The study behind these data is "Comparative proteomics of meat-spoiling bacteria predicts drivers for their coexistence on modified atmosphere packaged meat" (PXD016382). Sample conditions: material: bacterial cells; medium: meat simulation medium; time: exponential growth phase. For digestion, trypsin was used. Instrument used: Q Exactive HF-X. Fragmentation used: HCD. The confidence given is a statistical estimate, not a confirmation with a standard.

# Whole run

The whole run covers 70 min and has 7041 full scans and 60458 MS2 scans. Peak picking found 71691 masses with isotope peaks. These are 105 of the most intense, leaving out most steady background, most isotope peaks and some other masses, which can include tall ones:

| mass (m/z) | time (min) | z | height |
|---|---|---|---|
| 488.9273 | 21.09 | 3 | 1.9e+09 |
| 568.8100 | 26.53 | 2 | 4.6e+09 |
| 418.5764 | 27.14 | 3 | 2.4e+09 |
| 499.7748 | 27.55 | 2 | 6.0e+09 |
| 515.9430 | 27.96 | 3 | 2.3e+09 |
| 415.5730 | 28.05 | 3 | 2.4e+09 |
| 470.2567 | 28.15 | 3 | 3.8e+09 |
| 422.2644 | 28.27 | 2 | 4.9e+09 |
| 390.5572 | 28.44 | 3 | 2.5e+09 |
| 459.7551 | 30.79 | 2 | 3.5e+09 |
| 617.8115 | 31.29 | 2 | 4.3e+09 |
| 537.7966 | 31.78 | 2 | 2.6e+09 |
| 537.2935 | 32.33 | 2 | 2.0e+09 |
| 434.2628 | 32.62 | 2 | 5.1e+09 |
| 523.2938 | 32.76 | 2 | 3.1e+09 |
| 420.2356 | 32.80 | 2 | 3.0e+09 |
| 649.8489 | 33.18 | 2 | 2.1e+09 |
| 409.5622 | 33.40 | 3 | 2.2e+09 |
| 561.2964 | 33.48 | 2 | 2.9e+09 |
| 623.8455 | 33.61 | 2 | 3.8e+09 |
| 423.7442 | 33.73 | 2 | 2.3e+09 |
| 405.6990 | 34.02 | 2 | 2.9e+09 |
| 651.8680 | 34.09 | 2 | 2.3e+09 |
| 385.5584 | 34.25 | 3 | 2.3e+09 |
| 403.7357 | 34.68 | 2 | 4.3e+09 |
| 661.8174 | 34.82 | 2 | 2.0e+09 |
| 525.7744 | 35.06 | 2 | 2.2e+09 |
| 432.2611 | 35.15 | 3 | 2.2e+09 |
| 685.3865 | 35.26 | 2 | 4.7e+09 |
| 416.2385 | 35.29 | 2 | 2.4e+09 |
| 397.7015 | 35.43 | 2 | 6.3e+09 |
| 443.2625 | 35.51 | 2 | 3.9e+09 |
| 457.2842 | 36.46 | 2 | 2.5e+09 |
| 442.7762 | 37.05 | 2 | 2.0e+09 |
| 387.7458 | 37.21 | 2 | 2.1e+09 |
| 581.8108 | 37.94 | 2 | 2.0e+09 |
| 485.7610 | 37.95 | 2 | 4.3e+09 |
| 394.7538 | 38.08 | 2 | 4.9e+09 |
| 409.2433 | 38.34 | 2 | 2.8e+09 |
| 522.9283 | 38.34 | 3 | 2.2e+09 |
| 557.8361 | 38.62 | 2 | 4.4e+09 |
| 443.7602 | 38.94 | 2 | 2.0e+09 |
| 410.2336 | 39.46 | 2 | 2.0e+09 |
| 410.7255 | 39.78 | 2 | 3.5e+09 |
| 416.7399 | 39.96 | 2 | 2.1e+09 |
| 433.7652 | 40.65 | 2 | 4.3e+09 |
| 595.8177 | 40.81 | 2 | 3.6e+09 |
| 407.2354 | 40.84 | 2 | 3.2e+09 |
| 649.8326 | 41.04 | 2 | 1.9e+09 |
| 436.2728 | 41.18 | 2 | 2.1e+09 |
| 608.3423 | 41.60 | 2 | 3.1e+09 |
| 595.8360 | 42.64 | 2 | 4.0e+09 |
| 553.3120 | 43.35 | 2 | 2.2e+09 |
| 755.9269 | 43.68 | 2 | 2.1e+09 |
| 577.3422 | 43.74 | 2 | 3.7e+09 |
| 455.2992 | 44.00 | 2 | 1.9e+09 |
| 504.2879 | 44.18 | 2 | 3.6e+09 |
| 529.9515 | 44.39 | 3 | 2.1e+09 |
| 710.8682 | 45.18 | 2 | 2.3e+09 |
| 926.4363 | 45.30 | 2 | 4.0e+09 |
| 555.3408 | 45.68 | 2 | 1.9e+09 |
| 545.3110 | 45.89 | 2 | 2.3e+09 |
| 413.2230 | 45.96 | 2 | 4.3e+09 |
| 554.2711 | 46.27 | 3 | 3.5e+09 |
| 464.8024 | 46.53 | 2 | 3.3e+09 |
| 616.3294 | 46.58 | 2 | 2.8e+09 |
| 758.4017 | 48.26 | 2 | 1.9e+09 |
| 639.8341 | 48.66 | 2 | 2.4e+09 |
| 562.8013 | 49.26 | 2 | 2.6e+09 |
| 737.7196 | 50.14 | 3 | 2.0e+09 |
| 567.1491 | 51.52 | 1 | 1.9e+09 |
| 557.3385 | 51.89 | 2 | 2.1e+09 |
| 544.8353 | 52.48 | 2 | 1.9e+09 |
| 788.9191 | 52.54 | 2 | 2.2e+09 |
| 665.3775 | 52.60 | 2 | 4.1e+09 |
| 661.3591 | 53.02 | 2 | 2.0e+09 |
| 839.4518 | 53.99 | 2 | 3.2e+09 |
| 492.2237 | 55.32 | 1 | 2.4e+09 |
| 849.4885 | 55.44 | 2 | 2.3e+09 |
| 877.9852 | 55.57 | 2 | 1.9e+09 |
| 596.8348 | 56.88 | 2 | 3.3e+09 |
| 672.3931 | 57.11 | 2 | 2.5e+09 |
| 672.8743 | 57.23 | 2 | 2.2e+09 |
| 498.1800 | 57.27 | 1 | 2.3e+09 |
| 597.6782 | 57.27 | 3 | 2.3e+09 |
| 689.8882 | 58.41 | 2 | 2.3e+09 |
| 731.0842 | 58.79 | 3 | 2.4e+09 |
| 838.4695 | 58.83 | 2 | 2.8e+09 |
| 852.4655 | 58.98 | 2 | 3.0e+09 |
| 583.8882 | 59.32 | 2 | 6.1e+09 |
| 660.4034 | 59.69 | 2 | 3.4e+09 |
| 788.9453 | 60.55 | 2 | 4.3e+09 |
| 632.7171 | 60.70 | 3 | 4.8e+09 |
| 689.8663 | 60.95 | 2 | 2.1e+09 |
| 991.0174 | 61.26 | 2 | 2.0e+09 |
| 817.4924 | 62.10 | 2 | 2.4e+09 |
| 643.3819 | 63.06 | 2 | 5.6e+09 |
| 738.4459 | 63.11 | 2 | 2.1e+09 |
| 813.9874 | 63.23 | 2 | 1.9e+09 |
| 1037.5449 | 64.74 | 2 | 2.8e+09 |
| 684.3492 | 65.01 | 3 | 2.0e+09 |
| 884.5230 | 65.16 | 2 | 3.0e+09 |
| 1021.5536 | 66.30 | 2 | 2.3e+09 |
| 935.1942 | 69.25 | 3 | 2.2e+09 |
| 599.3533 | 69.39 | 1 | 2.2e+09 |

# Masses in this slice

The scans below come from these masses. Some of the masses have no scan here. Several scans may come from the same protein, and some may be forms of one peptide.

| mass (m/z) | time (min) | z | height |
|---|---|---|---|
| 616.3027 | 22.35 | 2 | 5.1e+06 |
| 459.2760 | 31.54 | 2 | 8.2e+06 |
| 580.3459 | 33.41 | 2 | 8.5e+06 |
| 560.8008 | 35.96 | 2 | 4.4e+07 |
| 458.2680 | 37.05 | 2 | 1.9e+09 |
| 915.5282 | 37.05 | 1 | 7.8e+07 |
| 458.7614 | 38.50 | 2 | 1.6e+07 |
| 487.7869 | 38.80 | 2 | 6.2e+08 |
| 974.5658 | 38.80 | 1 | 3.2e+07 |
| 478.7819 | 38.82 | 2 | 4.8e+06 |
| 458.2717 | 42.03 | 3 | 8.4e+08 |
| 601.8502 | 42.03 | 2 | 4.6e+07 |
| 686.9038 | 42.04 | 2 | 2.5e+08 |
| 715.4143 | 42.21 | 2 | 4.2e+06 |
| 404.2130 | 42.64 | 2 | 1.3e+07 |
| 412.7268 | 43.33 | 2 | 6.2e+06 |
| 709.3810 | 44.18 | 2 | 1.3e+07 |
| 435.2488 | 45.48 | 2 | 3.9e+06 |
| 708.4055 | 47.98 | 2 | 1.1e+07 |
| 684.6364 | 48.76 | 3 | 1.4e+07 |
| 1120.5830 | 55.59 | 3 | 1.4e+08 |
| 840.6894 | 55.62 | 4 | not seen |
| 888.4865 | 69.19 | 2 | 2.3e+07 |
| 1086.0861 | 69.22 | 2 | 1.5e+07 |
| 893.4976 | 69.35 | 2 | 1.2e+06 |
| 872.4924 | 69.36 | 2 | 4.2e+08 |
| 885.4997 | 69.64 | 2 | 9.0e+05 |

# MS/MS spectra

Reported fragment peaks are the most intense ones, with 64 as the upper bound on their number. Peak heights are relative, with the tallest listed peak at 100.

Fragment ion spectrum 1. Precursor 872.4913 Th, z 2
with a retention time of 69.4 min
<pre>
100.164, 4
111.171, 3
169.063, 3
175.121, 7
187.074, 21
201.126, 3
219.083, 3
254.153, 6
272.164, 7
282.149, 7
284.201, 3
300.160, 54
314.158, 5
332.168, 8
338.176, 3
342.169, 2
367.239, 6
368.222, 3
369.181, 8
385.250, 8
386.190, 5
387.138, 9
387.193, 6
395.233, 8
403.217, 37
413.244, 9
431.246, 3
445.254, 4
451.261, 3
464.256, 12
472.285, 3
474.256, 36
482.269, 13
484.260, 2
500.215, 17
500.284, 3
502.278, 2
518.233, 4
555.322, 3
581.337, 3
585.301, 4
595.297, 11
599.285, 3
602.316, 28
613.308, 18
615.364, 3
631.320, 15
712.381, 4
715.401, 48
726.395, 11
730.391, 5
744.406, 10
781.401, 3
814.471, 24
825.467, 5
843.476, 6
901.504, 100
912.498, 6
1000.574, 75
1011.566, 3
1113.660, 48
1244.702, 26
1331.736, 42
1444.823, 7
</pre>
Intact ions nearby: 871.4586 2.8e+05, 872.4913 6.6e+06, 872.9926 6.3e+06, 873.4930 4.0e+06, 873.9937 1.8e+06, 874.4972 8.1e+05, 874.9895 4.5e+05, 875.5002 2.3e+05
Proposed sequence: EGLLSMLVSVLQAPMR
Reliability: very high, 99%
What each peak is:
| m/z | ion |
|---|---|
| 175.121 | y1 +R |
| 403.217 | y3 +PM |
| 474.256 | y4 +A |
| 602.316 | y5 +Q |
| 715.401 | y6 +L |
| 814.471 | y7 +V |
| 901.504 | y8 +S |
| 1000.574 | y9 +V |
| 1113.660 | y10 +L |
| 1244.702 | y11 +M |
| 1331.736 | y12 +S |
| 1444.823 | y13 +L |
| 187.074 | b2 +EG |
| 300.160 | b3 +L |
| 413.244 | b4 +L |
| 631.320 | b6 +SM |
| 744.406 | b7 +L |
| 843.476 | b8 +V |
| 386.190 | y3-NH3 |
| 169.063 | b2-H2O |
| 282.149 | b3-H2O |
| 395.233 | b4-H2O |
| 482.269 | b5-H2O |
| 613.308 | b6-H2O |
| 726.395 | b7-H2O |
| 825.467 | b8-H2O |
| 912.498 | b9-H2O |
| 1011.566 | b10-H2O |
| 272.164 | a3 |
| 385.250 | a4 |
| 201.126 | internal-LS |
| 219.083 | internal-SM |
| 284.201 | internal-GLL |
| 314.158 | internal-LSM-H2O |
| 332.168 | internal-LSM |
| 445.254 | internal-LLSM |

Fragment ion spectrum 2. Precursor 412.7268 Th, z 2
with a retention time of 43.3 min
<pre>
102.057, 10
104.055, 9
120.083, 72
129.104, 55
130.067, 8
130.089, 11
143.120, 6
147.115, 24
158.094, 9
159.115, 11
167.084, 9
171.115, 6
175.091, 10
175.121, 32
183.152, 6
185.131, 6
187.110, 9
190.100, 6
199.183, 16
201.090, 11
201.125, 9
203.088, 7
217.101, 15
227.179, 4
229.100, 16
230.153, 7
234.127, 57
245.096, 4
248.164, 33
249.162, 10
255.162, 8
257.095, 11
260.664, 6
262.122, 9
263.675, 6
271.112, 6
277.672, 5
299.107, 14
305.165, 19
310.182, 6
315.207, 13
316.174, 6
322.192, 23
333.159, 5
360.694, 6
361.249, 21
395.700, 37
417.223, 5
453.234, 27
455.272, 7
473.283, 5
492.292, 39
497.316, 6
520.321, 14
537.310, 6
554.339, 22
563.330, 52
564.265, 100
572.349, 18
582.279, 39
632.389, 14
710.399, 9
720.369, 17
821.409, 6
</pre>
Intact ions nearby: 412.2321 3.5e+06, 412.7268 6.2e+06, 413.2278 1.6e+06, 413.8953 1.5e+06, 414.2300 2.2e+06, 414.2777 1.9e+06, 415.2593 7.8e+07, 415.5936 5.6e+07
Proposed sequence: NFAMLTK
Reliability: very high, 99%
What each peak is:
| m/z | ion |
|---|---|
| 147.115 | y1 +K |
| 248.164 | y2 +T |
| 361.249 | y3 +L |
| 492.292 | y4 +M |
| 563.330 | y5 +A |
| 710.399 | y6 +F |
| 262.122 | b2 +NF |
| 333.159 | b3 +A |
| 129.104 | y1-H2O |
| 130.089 | y1-NH3 |
| 230.153 | y2-H2O |
| 245.096 | b2-NH3 |
| 234.127 | a2 |
| 305.165 | a3 |
| 316.174 | internal-AML |
| 417.223 | internal-AMLT |
| 104.055 | immonium M |
| 120.083 | immonium F |

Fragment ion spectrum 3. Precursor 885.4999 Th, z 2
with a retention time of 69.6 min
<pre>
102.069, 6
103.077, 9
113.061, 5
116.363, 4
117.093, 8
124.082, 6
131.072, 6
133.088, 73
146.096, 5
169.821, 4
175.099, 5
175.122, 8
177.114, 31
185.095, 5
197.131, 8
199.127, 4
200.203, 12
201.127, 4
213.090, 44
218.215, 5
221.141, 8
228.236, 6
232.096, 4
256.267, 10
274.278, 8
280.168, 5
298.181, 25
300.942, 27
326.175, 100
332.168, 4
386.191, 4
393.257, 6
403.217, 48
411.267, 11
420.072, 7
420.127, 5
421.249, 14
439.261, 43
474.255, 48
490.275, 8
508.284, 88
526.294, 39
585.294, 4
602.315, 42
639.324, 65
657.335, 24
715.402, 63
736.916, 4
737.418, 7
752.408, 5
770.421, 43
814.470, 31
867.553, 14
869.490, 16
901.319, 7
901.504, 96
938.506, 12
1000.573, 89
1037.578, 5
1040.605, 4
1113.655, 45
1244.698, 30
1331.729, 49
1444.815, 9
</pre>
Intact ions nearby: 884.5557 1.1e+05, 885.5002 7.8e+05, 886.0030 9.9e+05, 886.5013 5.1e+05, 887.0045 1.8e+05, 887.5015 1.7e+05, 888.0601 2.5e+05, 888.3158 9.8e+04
Relative to scan 1, this peptide measures about 26.02 Da heavier. Shared peaks include scan 1's y6, y7, y8, y9, y10, y11, y12 and y13. Shifted by that mass: scan 1's b2 to 213.090, b3 to 326.175, b4 to 439.261, b6 to 657.335, b7 to 770.421.
Proposed sequence: [Delta:H(2)C(2)]-EGLLSMLVSVLQAPMR
Reliability: high, 90%
What each peak is:
| m/z | ion |
|---|---|
| 175.122 | y1 +R |
| 403.217 | y3 +PM |
| 474.255 | y4 +A |
| 602.315 | y5 +Q |
| 715.402 | y6 +L |
| 814.470 | y7 +V |
| 901.504 | y8 +S |
| 1000.573 | y9 +V |
| 1113.655 | y10 +L |
| 1244.698 | y11 +M |
| 1331.729 | y12 +S |
| 1444.815 | y13 +L |
| 213.090 | b2 +[Delta:H(2)C(2)]-EG |
| 326.175 | b3 +L |
| 439.261 | b4 +L |
| 526.294 | b5 +S |
| 657.335 | b6 +M |
| 770.421 | b7 +L |
| 869.490 | b8 +V |
| 386.191 | y3-NH3 |
| 585.294 | y5-NH3 |
| 421.249 | b4-H2O |
| 508.284 | b5-H2O |
| 639.324 | b6-H2O |
| 752.408 | b7-H2O |
| 938.506 | b9-H2O |
| 1037.578 | b10-H2O |
| 185.095 | a2 |
| 298.181 | a3 |
| 411.267 | a4 |
| 201.127 | internal-LS |
| 332.168 | internal-LSM |

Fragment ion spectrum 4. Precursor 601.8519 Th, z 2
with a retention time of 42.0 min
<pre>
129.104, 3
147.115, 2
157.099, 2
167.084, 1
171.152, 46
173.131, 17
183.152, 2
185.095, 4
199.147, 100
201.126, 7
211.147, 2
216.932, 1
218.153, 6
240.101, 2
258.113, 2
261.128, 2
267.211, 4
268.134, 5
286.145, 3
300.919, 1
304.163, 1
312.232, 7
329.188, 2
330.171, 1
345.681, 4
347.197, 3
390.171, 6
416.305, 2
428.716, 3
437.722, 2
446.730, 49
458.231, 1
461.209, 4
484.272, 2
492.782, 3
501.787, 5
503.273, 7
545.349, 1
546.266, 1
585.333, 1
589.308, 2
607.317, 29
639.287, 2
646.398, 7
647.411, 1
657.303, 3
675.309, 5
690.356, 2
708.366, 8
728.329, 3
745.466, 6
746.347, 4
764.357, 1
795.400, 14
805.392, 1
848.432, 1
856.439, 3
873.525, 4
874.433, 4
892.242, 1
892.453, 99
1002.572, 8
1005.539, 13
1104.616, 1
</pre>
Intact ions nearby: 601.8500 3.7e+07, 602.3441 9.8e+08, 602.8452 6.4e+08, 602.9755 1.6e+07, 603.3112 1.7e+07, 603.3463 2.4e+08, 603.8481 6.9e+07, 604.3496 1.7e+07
Proposed sequence: TVEQVTELRK
Reliability: high, 90%
What each peak is:
| m/z | ion |
|---|---|
| 147.115 | y1 +K |
| 416.305 | y3 +LR |
| 545.349 | y4 +E |
| 646.398 | y5 +T |
| 745.466 | y6 +V |
| 873.525 | y7 +Q |
| 1002.572 | y8 +E |
| 501.787 | y8²⁺ |
| 201.126 | b2 +TV |
| 330.171 | b3 +E |
| 458.231 | b4 +Q |
| 129.104 | y1-H2O |
| 492.782 | y8-H2O²⁺ |
| 173.131 | a2 |

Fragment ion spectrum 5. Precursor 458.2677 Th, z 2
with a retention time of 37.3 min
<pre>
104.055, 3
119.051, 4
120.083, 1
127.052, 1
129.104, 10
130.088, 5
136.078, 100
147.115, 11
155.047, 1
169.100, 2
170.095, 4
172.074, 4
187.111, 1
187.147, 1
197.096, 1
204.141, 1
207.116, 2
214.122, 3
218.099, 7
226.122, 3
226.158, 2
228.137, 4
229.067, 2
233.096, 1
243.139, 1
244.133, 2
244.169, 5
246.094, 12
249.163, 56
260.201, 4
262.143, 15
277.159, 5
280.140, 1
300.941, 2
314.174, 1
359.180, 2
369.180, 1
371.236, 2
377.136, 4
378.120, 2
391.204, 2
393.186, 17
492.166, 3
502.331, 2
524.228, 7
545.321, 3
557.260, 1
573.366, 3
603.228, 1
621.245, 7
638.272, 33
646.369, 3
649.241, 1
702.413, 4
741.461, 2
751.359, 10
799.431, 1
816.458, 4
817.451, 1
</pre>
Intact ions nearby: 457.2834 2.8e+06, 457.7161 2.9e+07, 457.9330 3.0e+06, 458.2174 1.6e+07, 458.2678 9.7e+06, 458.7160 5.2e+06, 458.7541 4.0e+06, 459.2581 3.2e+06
Proposed sequence: VNEALEIK
Reliability: high, 90%
What each peak is:
| m/z | ion |
|---|---|
| 147.115 | y1 +K |
| 260.201 | y2 +I |
| 502.331 | y4 +LE |
| 573.366 | y5 +A |
| 702.413 | y6 +E |
| 816.458 | y7 +N |
| 214.122 | b2 +VN |
| 129.104 | y1-H2O |
| 130.088 | y1-NH3 |
| 371.236 | y3-H2O |
| 799.431 | y7-NH3 |
| 197.096 | b2-NH3 |
Looks chimeric with: YINMMDK (2+, m/z 457.72): y2 262.143, b2 277.159, b3 391.204, y3 393.186, y4 524.228, y5 638.272, y6 751.359

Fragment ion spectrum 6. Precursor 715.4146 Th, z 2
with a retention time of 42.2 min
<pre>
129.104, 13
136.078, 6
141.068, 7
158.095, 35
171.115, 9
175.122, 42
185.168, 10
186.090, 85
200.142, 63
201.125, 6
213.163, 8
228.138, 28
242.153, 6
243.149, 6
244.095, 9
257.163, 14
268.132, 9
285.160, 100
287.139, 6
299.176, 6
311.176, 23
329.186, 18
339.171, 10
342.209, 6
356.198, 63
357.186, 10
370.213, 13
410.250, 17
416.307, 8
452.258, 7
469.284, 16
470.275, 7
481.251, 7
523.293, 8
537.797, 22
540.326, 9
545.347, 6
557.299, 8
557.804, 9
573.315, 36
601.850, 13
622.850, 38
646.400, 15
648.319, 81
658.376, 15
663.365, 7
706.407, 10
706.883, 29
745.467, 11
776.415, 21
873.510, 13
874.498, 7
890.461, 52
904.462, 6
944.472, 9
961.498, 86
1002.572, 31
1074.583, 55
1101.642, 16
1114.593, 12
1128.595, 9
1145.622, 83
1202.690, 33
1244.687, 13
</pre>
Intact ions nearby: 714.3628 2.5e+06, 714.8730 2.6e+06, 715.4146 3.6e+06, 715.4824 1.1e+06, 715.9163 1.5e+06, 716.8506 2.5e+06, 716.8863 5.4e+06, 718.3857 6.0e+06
Proposed sequence: [Carbamidomethyl]-GLTVEQVTELRK
Reliability: low, 45%
What each peak is:
| m/z | ion |
|---|---|
| 416.307 | y3 +LRK |
| 545.347 | y4 +E |
| 646.400 | y5 +T |
| 745.467 | y6 +V |
| 1002.572 | y8 +EQ |
| 1101.642 | y9 +V |
| 1202.690 | y10 +T |
| 601.850 | y10²⁺ |
| 228.138 | b2 +[Carbamidomethyl]-GL |
| 329.186 | b3 +T |
| 557.299 | b5 +VE |
| 129.104 | y1-H2O |
| 311.176 | b3-H2O |
| 410.250 | b4-H2O |
| 200.142 | a2 |
| 706.407 | prec-H2O²⁺ |

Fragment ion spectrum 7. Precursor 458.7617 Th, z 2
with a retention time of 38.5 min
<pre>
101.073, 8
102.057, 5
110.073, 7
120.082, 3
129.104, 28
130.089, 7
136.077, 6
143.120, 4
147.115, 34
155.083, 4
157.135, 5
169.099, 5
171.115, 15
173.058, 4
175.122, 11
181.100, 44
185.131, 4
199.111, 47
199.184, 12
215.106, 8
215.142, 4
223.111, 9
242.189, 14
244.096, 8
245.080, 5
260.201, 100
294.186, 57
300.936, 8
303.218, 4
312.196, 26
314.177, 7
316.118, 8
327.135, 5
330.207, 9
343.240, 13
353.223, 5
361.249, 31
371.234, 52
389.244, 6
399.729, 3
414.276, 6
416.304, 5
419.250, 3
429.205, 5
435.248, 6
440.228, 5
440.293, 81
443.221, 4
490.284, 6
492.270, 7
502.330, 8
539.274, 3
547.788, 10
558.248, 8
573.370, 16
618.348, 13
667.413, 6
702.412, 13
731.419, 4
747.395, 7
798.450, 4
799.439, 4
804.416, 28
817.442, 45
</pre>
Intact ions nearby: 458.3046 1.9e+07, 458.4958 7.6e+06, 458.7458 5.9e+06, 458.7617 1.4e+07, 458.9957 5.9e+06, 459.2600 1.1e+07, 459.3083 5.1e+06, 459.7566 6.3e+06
Relative to scan 5, this peptide measures about 0.99 Da heavier. Recurring here: that scan's y1, y2, y4, y5 and y6. Moved by the same mass: scan 5's b2 to 215.106, y7 to 817.442.
Proposed sequence: VN[Deamidated]EALEIK
Reliability: very high, 99%
What each peak is:
| m/z | ion |
|---|---|
| 147.115 | y1 +K |
| 260.201 | y2 +I |
| 389.244 | y3 +E |
| 502.330 | y4 +L |
| 573.370 | y5 +A |
| 702.412 | y6 +E |
| 817.442 | y7 +N[Deamidated] |
| 215.106 | b2 +VN[Deamidated] |
| 129.104 | y1-H2O |
| 130.089 | y1-NH3 |
| 242.189 | y2-H2O |
| 371.234 | y3-H2O |
| 314.177 | internal-EAL |
| 316.118 | internal-N[Deamidated]EA |
| 429.205 | internal-N[Deamidated]EAL |
| 443.221 | internal-EALE |
| 102.057 | immonium E |

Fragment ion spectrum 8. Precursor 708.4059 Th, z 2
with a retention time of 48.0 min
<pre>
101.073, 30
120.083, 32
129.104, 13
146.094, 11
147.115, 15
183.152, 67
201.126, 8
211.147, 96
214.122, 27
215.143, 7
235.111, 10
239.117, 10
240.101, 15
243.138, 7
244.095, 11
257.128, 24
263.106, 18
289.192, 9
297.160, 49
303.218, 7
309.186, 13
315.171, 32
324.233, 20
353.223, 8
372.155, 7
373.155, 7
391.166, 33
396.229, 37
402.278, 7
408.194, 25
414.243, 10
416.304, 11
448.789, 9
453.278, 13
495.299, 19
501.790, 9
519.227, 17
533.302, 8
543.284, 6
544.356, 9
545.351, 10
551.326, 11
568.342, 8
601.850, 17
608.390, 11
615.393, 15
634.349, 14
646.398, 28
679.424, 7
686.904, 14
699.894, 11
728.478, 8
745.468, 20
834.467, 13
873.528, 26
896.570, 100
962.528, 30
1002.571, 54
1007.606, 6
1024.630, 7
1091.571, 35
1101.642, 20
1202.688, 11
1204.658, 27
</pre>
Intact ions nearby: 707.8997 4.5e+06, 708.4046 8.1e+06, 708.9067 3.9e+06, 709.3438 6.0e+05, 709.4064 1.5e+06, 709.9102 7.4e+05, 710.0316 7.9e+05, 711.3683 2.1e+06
Compared with scan 4, the neutral mass is about 213.11 Da heavier. Shared peaks include scan 4's y1, y3, y4, y5, y6, y7, y8 and y8²⁺. Moved by the same mass: that scan's b2 to 414.243 (b4 here), b3 to 543.284 (b5 here).
Proposed sequence: [Carbamyl]-GLTVEQVTELRK
Reliability: high, 85%
What each peak is:
| m/z | ion |
|---|---|
| 147.115 | y1 +K |
| 303.218 | y2 +R |
| 416.304 | y3 +L |
| 545.351 | y4 +E |
| 646.398 | y5 +T |
| 745.468 | y6 +V |
| 873.528 | y7 +Q |
| 1002.571 | y8 +E |
| 501.790 | y8²⁺ |
| 1101.642 | y9 +V |
| 551.326 | y9²⁺ |
| 1202.688 | y10 +T |
| 601.850 | y10²⁺ |
| 214.122 | b2 +[Carbamyl]-GL |
| 315.171 | b3 +T |
| 414.243 | b4 +V |
| 543.284 | b5 +E |
| 129.104 | y1-H2O |
| 297.160 | b3-H2O |
| 396.229 | b4-H2O |
| 699.894 | prec-NH3²⁺ |
| 101.073 | immonium Q |

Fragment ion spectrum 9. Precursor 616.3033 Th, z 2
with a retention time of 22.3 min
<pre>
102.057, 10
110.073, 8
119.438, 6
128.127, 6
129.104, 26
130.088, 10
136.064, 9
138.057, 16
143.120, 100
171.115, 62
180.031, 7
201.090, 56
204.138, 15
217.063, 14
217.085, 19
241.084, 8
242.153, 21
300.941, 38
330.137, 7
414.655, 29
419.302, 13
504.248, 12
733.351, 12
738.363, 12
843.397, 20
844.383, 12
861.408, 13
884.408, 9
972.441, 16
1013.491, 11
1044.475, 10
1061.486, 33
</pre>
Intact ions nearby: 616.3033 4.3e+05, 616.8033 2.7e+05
Proposed sequence: AVAEQKEQEEA
Reliability: high, 95%
What each peak is:
| m/z | ion |
|---|---|
| 733.351 | y6 |
| 861.408 | y7 +Q |
| 1061.486 | y9 +AE |
| 171.115 | b2 +AV |
| 242.153 | b3 +A |
| 1013.491 | b9 |
| 201.090 | y2-H2O |
| 330.137 | y3-H2O |
| 843.397 | y7-H2O |
| 844.383 | y7-NH3 |
| 972.441 | y8-H2O |
| 1044.475 | y9-NH3 |
| 143.120 | a2 |
| 102.057 | immonium E |

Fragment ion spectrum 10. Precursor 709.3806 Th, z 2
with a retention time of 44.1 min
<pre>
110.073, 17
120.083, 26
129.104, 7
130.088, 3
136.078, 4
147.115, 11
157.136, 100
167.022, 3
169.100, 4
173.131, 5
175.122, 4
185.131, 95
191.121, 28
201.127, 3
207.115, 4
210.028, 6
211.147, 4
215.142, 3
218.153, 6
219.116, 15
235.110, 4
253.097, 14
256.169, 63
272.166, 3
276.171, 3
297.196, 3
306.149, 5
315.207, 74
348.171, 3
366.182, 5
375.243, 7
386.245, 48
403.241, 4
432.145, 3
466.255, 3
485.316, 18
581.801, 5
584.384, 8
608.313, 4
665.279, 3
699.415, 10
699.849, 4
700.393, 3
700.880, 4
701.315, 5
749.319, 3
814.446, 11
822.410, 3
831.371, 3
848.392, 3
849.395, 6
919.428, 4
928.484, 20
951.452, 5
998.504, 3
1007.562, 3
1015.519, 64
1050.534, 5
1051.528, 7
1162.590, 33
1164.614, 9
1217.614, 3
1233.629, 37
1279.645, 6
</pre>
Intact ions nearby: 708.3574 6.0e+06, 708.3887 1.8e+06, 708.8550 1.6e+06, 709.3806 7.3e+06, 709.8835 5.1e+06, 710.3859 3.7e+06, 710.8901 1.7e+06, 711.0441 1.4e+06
Proposed sequence: AIAFSNDDVVAPAK
Reliability: very high, 99%
What each peak is:
| m/z | ion |
|---|---|
| 147.115 | y1 +K |
| 218.153 | y2 +A |
| 315.207 | y3 +P |
| 386.245 | y4 +A |
| 485.316 | y5 +V |
| 584.384 | y6 +V |
| 699.415 | y7 +D |
| 814.446 | y8 +D |
| 928.484 | y9 +N |
| 1015.519 | y10 +S |
| 1162.590 | y11 +F |
| 581.801 | y11²⁺ |
| 1233.629 | y12 +A |
| 185.131 | b2 +AI |
| 256.169 | b3 +A |
| 403.241 | b4 +F |
| 129.104 | y1-H2O |
| 130.088 | y1-NH3 |
| 201.127 | y2-NH3 |
| 297.196 | y3-H2O |
| 608.313 | y12-H2O²⁺ |
| 157.136 | a2 |
| 375.243 | a4 |
| 169.100 | internal-AP |
| 191.121 | internal-AF-CO |
| 207.115 | internal-FS-CO |
| 219.116 | internal-AF |
| 235.110 | internal-FS |
| 306.149 | internal-AFS |
| 432.145 | internal-SNDD |
| 120.083 | immonium F |

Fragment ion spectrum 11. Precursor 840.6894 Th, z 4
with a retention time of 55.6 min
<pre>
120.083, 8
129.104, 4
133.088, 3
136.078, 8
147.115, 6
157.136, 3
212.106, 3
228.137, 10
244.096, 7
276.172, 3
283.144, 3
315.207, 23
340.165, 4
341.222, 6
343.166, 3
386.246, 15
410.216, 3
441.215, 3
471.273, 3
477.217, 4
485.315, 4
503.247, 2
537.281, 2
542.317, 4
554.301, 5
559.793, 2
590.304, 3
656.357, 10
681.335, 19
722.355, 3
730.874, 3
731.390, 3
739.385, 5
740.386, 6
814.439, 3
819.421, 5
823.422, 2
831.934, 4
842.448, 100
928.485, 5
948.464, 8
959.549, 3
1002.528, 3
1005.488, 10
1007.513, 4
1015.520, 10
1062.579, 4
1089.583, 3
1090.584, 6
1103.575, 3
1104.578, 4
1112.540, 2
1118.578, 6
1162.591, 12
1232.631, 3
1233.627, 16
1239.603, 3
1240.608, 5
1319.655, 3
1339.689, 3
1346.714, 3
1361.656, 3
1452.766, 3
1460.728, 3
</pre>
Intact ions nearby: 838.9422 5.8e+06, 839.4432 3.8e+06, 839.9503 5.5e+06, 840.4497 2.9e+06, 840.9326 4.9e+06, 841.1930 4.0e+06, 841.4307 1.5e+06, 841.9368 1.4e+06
Relative to scan 10, this peptide measures about 1941.98 Da heavier. Shared peaks include scan 10's y3, y4, y5, y8, y9, y10, y11 and y12.
Proposed sequence: RAATAANYEGLNEVLTGPNAIAFSNDDVVAPAK
Reliability: very high, 99%
What each peak is:
| m/z | ion |
|---|---|
| 147.115 | y1 +K |
| 315.207 | y3 +PA |
| 386.246 | y4 +A |
| 485.315 | y5 +V |
| 814.439 | y8 +DDV |
| 928.485 | y9 +N |
| 1015.520 | y10 +S |
| 1162.591 | y11 +F |
| 1233.627 | y12 +A |
| 1346.714 | y13 +I |
| 471.273 | b5 |
| 542.317 | b6 +A |
| 656.357 | b7 +N |
| 819.421 | b8 +Y |
| 410.216 | b8²⁺ |
| 948.464 | b9 +E |
| 1005.488 | b10 +G |
| 503.247 | b10²⁺ |
| 1118.578 | b11 +L |
| 559.793 | b11²⁺ |
| 1232.631 | b12 +N |
| 1361.656 | b13 +E |
| 681.335 | b13²⁺ |
| 1460.728 | b14 +V |
| 730.874 | b14²⁺ |
| 1007.513 | b20²⁺ |
| 129.104 | y1-H2O |
| 722.355 | b14-NH3²⁺ |
| 1090.584 | b22-H2O²⁺ |
| 212.106 | internal-PN |
| 228.137 | internal-LN |
| 244.096 | internal-NE |
| 283.144 | internal-PNA |
| 340.165 | internal-GPNA |
| 343.166 | internal-NEV |
| 120.083 | immonium F |
| 136.078 | immonium Y |

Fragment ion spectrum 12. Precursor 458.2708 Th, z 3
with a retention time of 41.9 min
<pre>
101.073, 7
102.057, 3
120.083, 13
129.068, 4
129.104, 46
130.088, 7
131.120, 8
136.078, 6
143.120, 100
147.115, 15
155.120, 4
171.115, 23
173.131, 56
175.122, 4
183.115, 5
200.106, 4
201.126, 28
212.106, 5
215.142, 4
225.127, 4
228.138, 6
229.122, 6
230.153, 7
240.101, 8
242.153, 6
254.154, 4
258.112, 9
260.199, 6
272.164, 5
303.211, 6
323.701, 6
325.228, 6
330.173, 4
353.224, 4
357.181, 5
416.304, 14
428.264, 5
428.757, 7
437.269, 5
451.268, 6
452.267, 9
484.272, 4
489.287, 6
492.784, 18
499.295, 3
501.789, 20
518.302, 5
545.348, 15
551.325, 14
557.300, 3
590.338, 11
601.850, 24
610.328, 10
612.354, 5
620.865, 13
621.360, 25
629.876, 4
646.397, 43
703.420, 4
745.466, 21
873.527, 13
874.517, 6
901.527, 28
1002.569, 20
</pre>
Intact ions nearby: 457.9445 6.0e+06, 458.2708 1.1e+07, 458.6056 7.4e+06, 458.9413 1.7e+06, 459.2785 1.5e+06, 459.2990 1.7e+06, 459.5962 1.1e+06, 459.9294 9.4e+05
Compared with scan 8, the neutral mass is about 43.01 Da lighter. The peaks in common include scan 8's y4, y5, y6, y7, y8, y8²⁺, y9²⁺ and y10²⁺. Moved by the same mass: that scan's b2 to 171.115, b3 to 272.164.
Proposed sequence: GLTVEQVTELRK
Reliability: very high, 99%
What each peak is:
| m/z | ion |
|---|---|
| 147.115 | y1 +K |
| 416.304 | y3 +LR |
| 545.348 | y4 +E |
| 646.397 | y5 +T |
| 323.701 | y5²⁺ |
| 745.466 | y6 +V |
| 873.527 | y7 +Q |
| 437.269 | y7²⁺ |
| 1002.569 | y8 +E |
| 501.789 | y8²⁺ |
| 551.325 | y9²⁺ +V |
| 601.850 | y10²⁺ +T |
| 171.115 | b2 +GL |
| 272.164 | b3 +T |
| 129.104 | y1-H2O |
| 130.088 | y1-NH3 |
| 428.264 | y7-H2O²⁺ |
| 428.757 | y7-NH3²⁺ |
| 492.784 | y8-H2O²⁺ |
| 254.154 | b3-H2O |
| 353.224 | b4-H2O |
| 610.328 | b6-H2O |
| 143.120 | a2 |
| 452.267 | prec-H2O³⁺ |
| 173.131 | internal-TV-CO |
| 183.115 | internal-TV-H2O |
| 201.126 | internal-TV |
| 215.142 | internal-LT |
| 228.138 | internal-QV |
| 229.122 | internal-VE |
| 240.101 | internal-EQ-H2O |
| 258.112 | internal-EQ |
| 330.173 | internal-TVE |
| 357.181 | internal-VEQ |
| 101.073 | immonium Q |
| 102.057 | immonium E |
Looks chimeric with: IQTKPTITWGVK (3+, m/z 457.95): b2 242.153, y4 489.287, y5 590.338, y6 703.420, y8 901.527

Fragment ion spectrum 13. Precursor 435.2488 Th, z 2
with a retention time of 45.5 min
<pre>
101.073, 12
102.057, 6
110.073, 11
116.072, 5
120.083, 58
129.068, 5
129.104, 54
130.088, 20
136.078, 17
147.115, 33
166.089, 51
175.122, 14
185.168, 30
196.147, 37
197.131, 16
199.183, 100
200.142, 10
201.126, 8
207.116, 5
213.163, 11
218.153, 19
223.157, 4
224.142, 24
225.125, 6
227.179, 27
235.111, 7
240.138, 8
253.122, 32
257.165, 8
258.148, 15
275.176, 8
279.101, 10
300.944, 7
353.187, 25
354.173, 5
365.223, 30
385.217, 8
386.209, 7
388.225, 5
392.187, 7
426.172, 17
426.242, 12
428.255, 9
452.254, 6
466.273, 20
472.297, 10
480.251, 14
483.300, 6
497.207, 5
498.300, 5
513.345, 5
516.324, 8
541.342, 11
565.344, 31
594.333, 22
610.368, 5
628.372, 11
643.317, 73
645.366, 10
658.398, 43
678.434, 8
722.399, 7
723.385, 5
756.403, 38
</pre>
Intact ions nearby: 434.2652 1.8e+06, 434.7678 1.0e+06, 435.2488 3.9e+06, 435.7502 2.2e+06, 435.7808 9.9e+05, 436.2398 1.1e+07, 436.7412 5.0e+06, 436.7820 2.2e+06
Proposed sequence: ILYDFAK
Reliability: very high, 99%
What each peak is:
| m/z | ion |
|---|---|
| 147.115 | y1 +K |
| 218.153 | y2 +A |
| 365.223 | y3 +F |
| 480.251 | y4 +D |
| 643.317 | y5 +Y |
| 756.403 | y6 +L |
| 227.179 | b2 +IL |
| 723.385 | b6 |
| 129.104 | y1-H2O |
| 130.088 | y1-NH3 |
| 200.142 | y2-H2O |
| 201.126 | y2-NH3 |
| 199.183 | a2 |
| 426.242 | prec-H2O²⁺ |
| 392.187 | internal-LYD |
| 426.172 | internal-YDF |
| 497.207 | internal-YDFA |
| 120.083 | immonium F |
| 136.078 | immonium Y |

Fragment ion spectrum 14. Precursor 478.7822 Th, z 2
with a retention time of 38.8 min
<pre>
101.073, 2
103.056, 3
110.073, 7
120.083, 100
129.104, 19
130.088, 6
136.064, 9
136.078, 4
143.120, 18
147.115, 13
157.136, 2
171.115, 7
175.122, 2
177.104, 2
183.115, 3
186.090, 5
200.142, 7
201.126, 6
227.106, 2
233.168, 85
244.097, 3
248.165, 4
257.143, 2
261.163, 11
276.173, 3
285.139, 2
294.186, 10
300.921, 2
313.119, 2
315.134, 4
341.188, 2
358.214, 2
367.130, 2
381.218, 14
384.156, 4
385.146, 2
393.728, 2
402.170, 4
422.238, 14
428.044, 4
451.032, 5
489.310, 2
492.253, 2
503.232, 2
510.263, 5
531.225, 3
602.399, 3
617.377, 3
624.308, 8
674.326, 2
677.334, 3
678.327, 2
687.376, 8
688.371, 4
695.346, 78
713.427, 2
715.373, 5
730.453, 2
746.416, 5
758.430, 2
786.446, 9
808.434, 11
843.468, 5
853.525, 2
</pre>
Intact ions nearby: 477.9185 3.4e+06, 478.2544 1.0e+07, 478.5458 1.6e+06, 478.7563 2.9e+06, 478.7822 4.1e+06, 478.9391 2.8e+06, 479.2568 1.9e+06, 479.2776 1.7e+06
Proposed sequence: GLVS[Dehydrated]EIQTK
Reliability: very low, 20%
Other contenders: GLVSE[Dehydrated]IQTK - very low, 15%
Positional isomers that this scan does not fully resolve.
What each peak is (best match):
| m/z | ion |
|---|---|
| 147.115 | y1 +K |
| 248.165 | y2 +T |
| 489.310 | y4 +IQ |
| 687.376 | y6 +S[Dehydrated]E |
| 786.446 | y7 +V |
| 393.728 | y7²⁺ |
| 171.115 | b2 +GL |
| 129.104 | y1-H2O |
| 130.088 | y1-NH3 |
| 358.214 | y3-H2O |
| 143.120 | a2 |
| 101.073 | immonium Q |

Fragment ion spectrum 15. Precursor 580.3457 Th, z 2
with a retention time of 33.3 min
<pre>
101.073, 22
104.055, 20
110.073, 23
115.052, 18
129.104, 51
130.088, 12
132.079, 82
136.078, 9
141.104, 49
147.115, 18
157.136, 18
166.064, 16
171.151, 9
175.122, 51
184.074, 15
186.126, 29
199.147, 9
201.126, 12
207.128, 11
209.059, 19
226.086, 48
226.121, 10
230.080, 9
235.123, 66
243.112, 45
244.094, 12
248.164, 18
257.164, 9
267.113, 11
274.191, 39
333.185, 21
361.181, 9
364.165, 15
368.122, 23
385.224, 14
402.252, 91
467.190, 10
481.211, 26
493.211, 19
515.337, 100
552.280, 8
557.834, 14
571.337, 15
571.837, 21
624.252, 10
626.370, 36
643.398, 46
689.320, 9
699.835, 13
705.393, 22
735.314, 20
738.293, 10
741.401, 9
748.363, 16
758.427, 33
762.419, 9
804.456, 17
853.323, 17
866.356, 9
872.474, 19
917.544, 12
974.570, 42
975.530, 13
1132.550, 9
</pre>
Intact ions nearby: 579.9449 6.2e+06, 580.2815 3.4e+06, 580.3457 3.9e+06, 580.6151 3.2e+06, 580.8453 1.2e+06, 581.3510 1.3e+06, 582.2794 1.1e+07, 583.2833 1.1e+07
Proposed sequence: no confident match

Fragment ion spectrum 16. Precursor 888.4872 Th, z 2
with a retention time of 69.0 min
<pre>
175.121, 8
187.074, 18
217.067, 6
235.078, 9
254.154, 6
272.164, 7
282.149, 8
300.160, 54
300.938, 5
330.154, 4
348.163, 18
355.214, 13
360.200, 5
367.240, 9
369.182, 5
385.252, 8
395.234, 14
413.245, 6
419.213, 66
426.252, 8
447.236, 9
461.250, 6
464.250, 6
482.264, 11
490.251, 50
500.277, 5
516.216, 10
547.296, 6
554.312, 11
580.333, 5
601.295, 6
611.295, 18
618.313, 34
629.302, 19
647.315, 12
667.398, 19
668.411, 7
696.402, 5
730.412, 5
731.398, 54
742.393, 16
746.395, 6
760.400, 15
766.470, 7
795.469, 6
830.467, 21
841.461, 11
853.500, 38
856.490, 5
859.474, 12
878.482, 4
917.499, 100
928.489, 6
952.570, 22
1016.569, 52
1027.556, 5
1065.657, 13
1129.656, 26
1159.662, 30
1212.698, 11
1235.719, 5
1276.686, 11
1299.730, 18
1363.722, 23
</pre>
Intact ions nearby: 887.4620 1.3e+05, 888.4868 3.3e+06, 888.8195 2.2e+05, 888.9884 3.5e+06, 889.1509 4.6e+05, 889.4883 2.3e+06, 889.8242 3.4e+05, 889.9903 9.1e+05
Relative to scan 1, this peptide measures about 31.99 Da heavier. The peaks in common include scan 1's b2, b3, b4 and y1. Shifted by that mass: that scan's y11 to 1276.686, y12 to 1363.722.
Proposed sequence: EGLLSM[Oxidation]LVSVLQAPM[Oxidation]R
Reliability: very high, 99%
What each peak is:
| m/z | ion |
|---|---|
| 175.121 | y1 +R |
| 419.213 | y3 +PM[Oxidation] |
| 490.251 | y4 +A |
| 618.313 | y5 +Q |
| 731.398 | y6 +L |
| 830.467 | y7 +V |
| 917.499 | y8 +S |
| 1016.569 | y9 +V |
| 1129.656 | y10 +L |
| 1276.686 | y11 +M[Oxidation] |
| 1363.722 | y12 +S |
| 187.074 | b2 +EG |
| 300.160 | b3 +L |
| 413.245 | b4 +L |
| 500.277 | b5 +S |
| 647.315 | b6 +M[Oxidation] |
| 760.400 | b7 +L |
| 859.474 | b8 +V |
| 355.214 | y3-CH4SO |
| 426.252 | y4-CH4SO |
| 554.312 | y5-CH4SO |
| 667.398 | y6-CH4SO |
| 766.470 | y7-CH4SO |
| 853.500 | y8-CH4SO |
| 952.570 | y9-CH4SO |
| 1065.657 | y10-CH4SO |
| 1212.698 | y11-CH4SO |
| 1299.730 | y12-CH4SO |
| 282.149 | b3-H2O |
| 395.234 | b4-H2O |
| 482.264 | b5-H2O |
| 629.302 | b6-H2O |
| 696.402 | b7-CH4SO |
| 742.393 | b7-H2O |
| 795.469 | b8-CH4SO |
| 841.461 | b8-H2O |
| 928.489 | b9-H2O |
| 1027.556 | b10-H2O |
| 272.164 | a3 |
| 385.252 | a4 |
| 856.490 | prec-CH4SO²⁺ |
| 217.067 | internal-SM[Oxidation]-H2O |
| 235.078 | internal-SM[Oxidation] |
| 330.154 | internal-LSM[Oxidation]-H2O |
| 348.163 | internal-LSM[Oxidation] |
| 360.200 | internal-M[Oxidation]LV |
| 447.236 | internal-SM[Oxidation]LV |
| 461.250 | internal-LLSM[Oxidation] |

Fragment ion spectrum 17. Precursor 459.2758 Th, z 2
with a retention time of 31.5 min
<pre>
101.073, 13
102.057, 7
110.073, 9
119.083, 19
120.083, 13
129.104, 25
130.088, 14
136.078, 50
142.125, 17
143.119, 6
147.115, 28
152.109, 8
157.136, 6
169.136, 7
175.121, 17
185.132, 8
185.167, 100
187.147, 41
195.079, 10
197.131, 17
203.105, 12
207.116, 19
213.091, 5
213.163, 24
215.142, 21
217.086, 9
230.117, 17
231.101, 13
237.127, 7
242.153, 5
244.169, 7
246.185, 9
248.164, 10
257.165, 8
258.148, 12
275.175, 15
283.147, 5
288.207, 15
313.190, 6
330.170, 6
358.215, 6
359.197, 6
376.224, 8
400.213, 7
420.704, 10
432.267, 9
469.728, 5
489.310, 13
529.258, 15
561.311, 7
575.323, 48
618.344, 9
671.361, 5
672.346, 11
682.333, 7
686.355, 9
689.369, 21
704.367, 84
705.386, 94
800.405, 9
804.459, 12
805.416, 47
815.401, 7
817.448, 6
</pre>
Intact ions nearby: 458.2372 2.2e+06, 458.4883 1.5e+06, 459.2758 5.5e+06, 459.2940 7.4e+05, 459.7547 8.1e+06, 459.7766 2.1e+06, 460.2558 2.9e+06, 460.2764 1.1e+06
Proposed sequence: LVSEIQTK
Reliability: very high, 99%
What each peak is:
| m/z | ion |
|---|---|
| 147.115 | y1 +K |
| 248.164 | y2 +T |
| 376.224 | y3 +Q |
| 489.310 | y4 +I |
| 705.386 | y6 +SE |
| 804.459 | y7 +V |
| 213.163 | b2 +LV |
| 129.104 | y1-H2O |
| 130.088 | y1-NH3 |
| 358.215 | y3-H2O |
| 359.197 | y3-NH3 |
| 185.167 | a2 |
| 330.170 | internal-SEI |
| 101.073 | immonium Q |
| 102.057 | immonium E |

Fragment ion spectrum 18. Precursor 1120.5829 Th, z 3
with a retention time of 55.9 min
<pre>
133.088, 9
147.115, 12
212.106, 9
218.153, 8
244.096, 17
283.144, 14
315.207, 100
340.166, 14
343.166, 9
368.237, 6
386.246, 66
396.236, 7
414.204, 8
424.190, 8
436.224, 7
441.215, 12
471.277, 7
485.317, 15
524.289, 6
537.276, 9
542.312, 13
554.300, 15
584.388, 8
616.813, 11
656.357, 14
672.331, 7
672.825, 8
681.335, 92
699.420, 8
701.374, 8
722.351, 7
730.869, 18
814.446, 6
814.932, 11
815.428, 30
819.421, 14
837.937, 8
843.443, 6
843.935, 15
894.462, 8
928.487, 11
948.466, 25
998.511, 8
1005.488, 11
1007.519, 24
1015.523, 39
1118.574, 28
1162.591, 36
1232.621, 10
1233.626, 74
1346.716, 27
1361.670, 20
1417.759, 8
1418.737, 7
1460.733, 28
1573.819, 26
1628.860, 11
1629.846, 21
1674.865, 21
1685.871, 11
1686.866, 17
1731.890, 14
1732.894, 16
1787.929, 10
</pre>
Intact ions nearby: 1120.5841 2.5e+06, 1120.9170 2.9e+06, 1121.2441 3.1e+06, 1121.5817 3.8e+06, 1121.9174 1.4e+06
The same neutral mass as scan 11, at another charge and at about the same time. Recurring here: that scan's y4, y5, y8, y9, y10, y11, y12 and y13.
Proposed sequence: RAATAANYEGLNEVLTGPNAIAFSNDDVVAPAK
Reliability: very high, 99%
What each peak is:
| m/z | ion |
|---|---|
| 147.115 | y1 +K |
| 218.153 | y2 +A |
| 315.207 | y3 +P |
| 386.246 | y4 +A |
| 485.317 | y5 +V |
| 584.388 | y6 +V |
| 699.420 | y7 +D |
| 814.446 | y8 +D |
| 928.487 | y9 +N |
| 1015.523 | y10 +S |
| 1162.591 | y11 +F |
| 1233.626 | y12 +A |
| 1346.716 | y13 +I |
| 1417.759 | y14 +A |
| 1628.860 | y16 +PN |
| 814.932 | y16²⁺ |
| 1685.871 | y17 +G |
| 843.443 | y17²⁺ |
| 471.277 | b5 |
| 542.312 | b6 +A |
| 656.357 | b7 +N |
| 819.421 | b8 +Y |
| 948.466 | b9 +E |
| 1005.488 | b10 +G |
| 1118.574 | b11 +L |
| 1232.621 | b12 +N |
| 616.813 | b12²⁺ |
| 1361.670 | b13 +E |
| 681.335 | b13²⁺ |
| 1460.733 | b14 +V |
| 730.869 | b14²⁺ |
| 1573.819 | b15 +L |
| 1674.865 | b16 +T |
| 837.937 | b16²⁺ |
| 1731.890 | b17 +G |
| 1007.519 | b20²⁺ +PNA |
| 368.237 | y4-H2O |
| 672.331 | b13-H2O²⁺ |
| 672.825 | b13-NH3²⁺ |
| 722.351 | b14-NH3²⁺ |
| 998.511 | b20-H2O²⁺ |
| 212.106 | internal-PN |
| 244.096 | internal-NE |
| 283.144 | internal-PNA |
| 340.166 | internal-GPNA |
| 343.166 | internal-NEV |
| 414.204 | internal-EGLN |
| 1686.866 | y17 M+1 |
| 1732.894 | b17 M+1 |

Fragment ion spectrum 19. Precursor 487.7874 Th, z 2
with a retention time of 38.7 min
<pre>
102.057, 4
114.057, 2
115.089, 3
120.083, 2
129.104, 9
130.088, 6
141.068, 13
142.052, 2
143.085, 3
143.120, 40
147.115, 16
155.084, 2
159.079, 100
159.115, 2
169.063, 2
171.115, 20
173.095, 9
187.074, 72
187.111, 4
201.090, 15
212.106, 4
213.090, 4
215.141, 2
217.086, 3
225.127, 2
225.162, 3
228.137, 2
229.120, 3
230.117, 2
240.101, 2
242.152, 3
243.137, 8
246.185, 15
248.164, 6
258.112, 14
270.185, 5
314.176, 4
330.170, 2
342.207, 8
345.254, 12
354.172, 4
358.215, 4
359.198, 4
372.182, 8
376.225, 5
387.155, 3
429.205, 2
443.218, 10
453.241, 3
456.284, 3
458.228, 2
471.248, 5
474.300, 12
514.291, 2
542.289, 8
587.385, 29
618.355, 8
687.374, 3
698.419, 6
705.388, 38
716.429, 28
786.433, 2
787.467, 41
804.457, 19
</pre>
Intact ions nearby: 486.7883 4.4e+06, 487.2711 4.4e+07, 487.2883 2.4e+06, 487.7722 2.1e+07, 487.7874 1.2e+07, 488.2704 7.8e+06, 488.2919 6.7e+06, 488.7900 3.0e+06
Relative to scan 17, this peptide measures about 57.02 Da heavier. The peaks in common include that scan's y1, y2, y3, y6 and y7. Shifted by that mass: scan 17's b2 to 270.185 (b3 here).
Proposed sequence: GLVSEIQTK
Reliability: high, 90%
What each peak is:
| m/z | ion |
|---|---|
| 147.115 | y1 +K |
| 248.164 | y2 +T |
| 376.225 | y3 +Q |
| 618.355 | y5 +EI |
| 705.388 | y6 +S |
| 804.457 | y7 +V |
| 171.115 | b2 +GL |
| 270.185 | b3 +V |
| 129.104 | y1-H2O |
| 130.088 | y1-NH3 |
| 358.215 | y3-H2O |
| 359.198 | y3-NH3 |
| 687.374 | y6-H2O |
| 143.120 | a2 |
| 330.170 | internal-SEI |
| 458.228 | internal-SEIQ |
| 102.057 | immonium E |
Looks chimeric with: DAAEIEVVK (2+, m/z 487.27): b2 187.074, y2 246.185, b3 258.112, y3 345.254, b4 387.155, y4 474.300, y5 587.385, y6 716.429, y7 787.467

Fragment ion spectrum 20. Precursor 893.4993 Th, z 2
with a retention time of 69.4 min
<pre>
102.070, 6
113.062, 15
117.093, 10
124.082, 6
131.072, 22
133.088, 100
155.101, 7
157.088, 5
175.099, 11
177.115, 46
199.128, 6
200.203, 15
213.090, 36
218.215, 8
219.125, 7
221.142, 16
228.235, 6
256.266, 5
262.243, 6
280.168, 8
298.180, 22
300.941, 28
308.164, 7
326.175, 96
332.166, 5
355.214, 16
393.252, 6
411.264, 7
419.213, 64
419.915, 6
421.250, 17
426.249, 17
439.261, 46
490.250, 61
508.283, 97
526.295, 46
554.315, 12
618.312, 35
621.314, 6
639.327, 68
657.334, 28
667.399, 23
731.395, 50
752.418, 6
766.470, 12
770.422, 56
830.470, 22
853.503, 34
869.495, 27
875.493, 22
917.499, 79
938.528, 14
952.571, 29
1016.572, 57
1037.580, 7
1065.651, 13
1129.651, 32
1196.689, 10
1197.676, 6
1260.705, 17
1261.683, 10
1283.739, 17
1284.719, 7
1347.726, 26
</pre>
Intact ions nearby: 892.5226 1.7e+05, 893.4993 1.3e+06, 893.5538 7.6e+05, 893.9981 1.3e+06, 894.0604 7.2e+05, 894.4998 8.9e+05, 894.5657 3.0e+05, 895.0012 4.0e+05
Relative to scan 16, this peptide measures about 10.02 Da heavier. Shared peaks include scan 16's y3, y4, y5, y6, y7, y8, y9 and y10. Moved by the same mass: scan 16's b6 to 657.334, b7 to 770.422, b8 to 869.495.
Proposed sequence: [Delta:H(2)C(2)]-EGLLSMLVSVLQAPM[Oxidation]R
Reliability: high, 85%
What each peak is:
| m/z | ion |
|---|---|
| 419.213 | y3 +PM[Oxidation]R |
| 490.250 | y4 +A |
| 618.312 | y5 +Q |
| 731.395 | y6 +L |
| 830.470 | y7 +V |
| 917.499 | y8 +S |
| 1016.572 | y9 +V |
| 1129.651 | y10 +L |
| 1260.705 | y11 +M |
| 1347.726 | y12 +S |
| 213.090 | b2 +[Delta:H(2)C(2)]-EG |
| 326.175 | b3 +L |
| 439.261 | b4 +L |
| 526.295 | b5 +S |
| 657.334 | b6 +M |
| 770.422 | b7 +L |
| 869.495 | b8 +V |
| 355.214 | y3-CH4SO |
| 426.249 | y4-CH4SO |
| 554.315 | y5-CH4SO |
| 667.399 | y6-CH4SO |
| 766.470 | y7-CH4SO |
| 853.503 | y8-CH4SO |
| 952.571 | y9-CH4SO |
| 1065.651 | y10-CH4SO |
| 1283.739 | y12-CH4SO |
| 308.164 | b3-H2O |
| 421.250 | b4-H2O |
| 508.283 | b5-H2O |
| 639.327 | b6-H2O |
| 752.418 | b7-H2O |
| 1037.580 | b10-H2O |
| 298.180 | a3 |
| 411.264 | a4 |
| 332.166 | internal-LSM |

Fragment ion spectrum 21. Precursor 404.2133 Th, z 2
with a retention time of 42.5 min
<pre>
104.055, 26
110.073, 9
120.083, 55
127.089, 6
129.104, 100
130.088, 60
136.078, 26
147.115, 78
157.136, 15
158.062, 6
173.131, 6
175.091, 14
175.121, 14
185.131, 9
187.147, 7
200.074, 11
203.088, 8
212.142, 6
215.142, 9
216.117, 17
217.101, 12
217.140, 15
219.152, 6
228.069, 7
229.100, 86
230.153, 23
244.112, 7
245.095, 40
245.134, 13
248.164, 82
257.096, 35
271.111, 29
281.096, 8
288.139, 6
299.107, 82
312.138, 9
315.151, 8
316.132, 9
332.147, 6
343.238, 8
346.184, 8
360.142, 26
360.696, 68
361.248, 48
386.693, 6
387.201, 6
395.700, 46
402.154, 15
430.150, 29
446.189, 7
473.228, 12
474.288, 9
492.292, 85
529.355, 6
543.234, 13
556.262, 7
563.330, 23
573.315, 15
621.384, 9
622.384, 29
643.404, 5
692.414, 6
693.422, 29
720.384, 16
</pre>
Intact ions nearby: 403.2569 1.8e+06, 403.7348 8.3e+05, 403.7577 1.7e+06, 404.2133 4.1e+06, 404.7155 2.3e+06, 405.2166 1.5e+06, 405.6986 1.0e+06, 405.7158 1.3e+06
Compared with scan 2, this peptide measures about 17.03 Da lighter. Shared peaks include that scan's y1, y2, y3, y4 and y5. Shifted by that mass: that scan's b2 to 245.095, b3 to 316.132.
Proposed sequence: N[Ammonia-loss]FAMLTK
Reliability: moderate, 75%
What each peak is:
| m/z | ion |
|---|---|
| 147.115 | y1 +K |
| 248.164 | y2 +T |
| 361.248 | y3 +L |
| 492.292 | y4 +M |
| 563.330 | y5 +A |
| 245.095 | b2 +N[Ammonia-loss]F |
| 316.132 | b3 +A |
| 129.104 | y1-H2O |
| 130.088 | y1-NH3 |
| 230.153 | y2-H2O |
| 343.238 | y3-H2O |
| 228.069 | b2-NH3 |
| 299.107 | b3-NH3 |
| 430.150 | b4-NH3 |
| 543.234 | b5-NH3 |
| 217.101 | a2 |
| 288.139 | a3 |
| 395.700 | prec-NH3²⁺ |
| 175.091 | internal-AM-CO |
| 187.147 | internal-LT-CO |
| 203.088 | internal-AM |
| 215.142 | internal-LT |
| 217.140 | internal-ML-CO |
| 245.134 | internal-ML |
| 346.184 | internal-MLT |
| 104.055 | immonium M |
| 120.083 | immonium F |

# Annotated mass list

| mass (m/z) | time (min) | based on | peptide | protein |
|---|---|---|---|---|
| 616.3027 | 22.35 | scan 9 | AVAEQKEQEEA | rplJ |
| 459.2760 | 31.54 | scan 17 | LVSEIQTK | rplJ |
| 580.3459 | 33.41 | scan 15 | unassigned | - |
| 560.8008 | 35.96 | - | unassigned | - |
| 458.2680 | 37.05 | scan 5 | VNEALEIK | rplJ |
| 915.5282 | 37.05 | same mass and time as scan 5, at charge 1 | VNEALEIK | rplJ |
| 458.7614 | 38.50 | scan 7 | VN[Deamidated]EALEIK | rplJ |
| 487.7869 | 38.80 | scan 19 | GLVSEIQTK | rplJ |
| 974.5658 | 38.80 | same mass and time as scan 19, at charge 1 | GLVSEIQTK | rplJ |
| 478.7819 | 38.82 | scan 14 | GLVS[Dehydrated]EIQTK (only a guess) | rplJ, if the peptide is right |
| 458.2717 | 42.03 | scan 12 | GLTVEQVTELRK | rplJ |
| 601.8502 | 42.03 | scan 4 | TVEQVTELRK | rplJ |
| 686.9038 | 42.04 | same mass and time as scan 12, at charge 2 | GLTVEQVTELRK | rplJ |
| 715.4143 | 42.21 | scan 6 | [Carbamidomethyl]-GLTVEQVTELRK (only a guess) | rplJ, if the peptide is right |
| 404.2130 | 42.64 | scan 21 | N[Ammonia-loss]FAMLTK (uncertain) | rplJ, if the peptide is right |
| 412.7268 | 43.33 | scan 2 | NFAMLTK | rplJ |
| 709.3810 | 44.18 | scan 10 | AIAFSNDDVVAPAK | rplJ |
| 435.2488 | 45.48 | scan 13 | ILYDFAK | rplJ |
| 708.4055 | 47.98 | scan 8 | [Carbamyl]-GLTVEQVTELRK | rplJ |
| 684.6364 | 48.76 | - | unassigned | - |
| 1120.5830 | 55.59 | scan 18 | RAATAANYEGLNEVLTGPNAIAFSNDDVVAPAK | rplJ |
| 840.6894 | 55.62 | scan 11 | RAATAANYEGLNEVLTGPNAIAFSNDDVVAPAK | rplJ |
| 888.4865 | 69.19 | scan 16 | EGLLSM[Oxidation]LVSVLQAPM[Oxidation]R | rplJ |
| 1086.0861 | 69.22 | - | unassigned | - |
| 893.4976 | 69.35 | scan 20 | [Delta:H(2)C(2)]-EGLLSMLVSVLQAPM[Oxidation]R | rplJ |
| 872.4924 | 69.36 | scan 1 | EGLLSMLVSVLQAPMR | rplJ |
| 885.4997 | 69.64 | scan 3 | [Delta:H(2)C(2)]-EGLLSMLVSVLQAPMR | rplJ |

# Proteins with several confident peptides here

- Scans 1, 2, 3, 4, 5, 7, 8, 9, 10, 11, 12, 13, 16, 17, 18, 19 and 20: 11 peptides of Large ribosomal subunit protein uL10 (rplJ, A0A1D2L463). These scans cover residues 12-20, 34-45, 64-111 and 135-168 of its 168 residues. Scans 6, 14 and 21 may belong here too.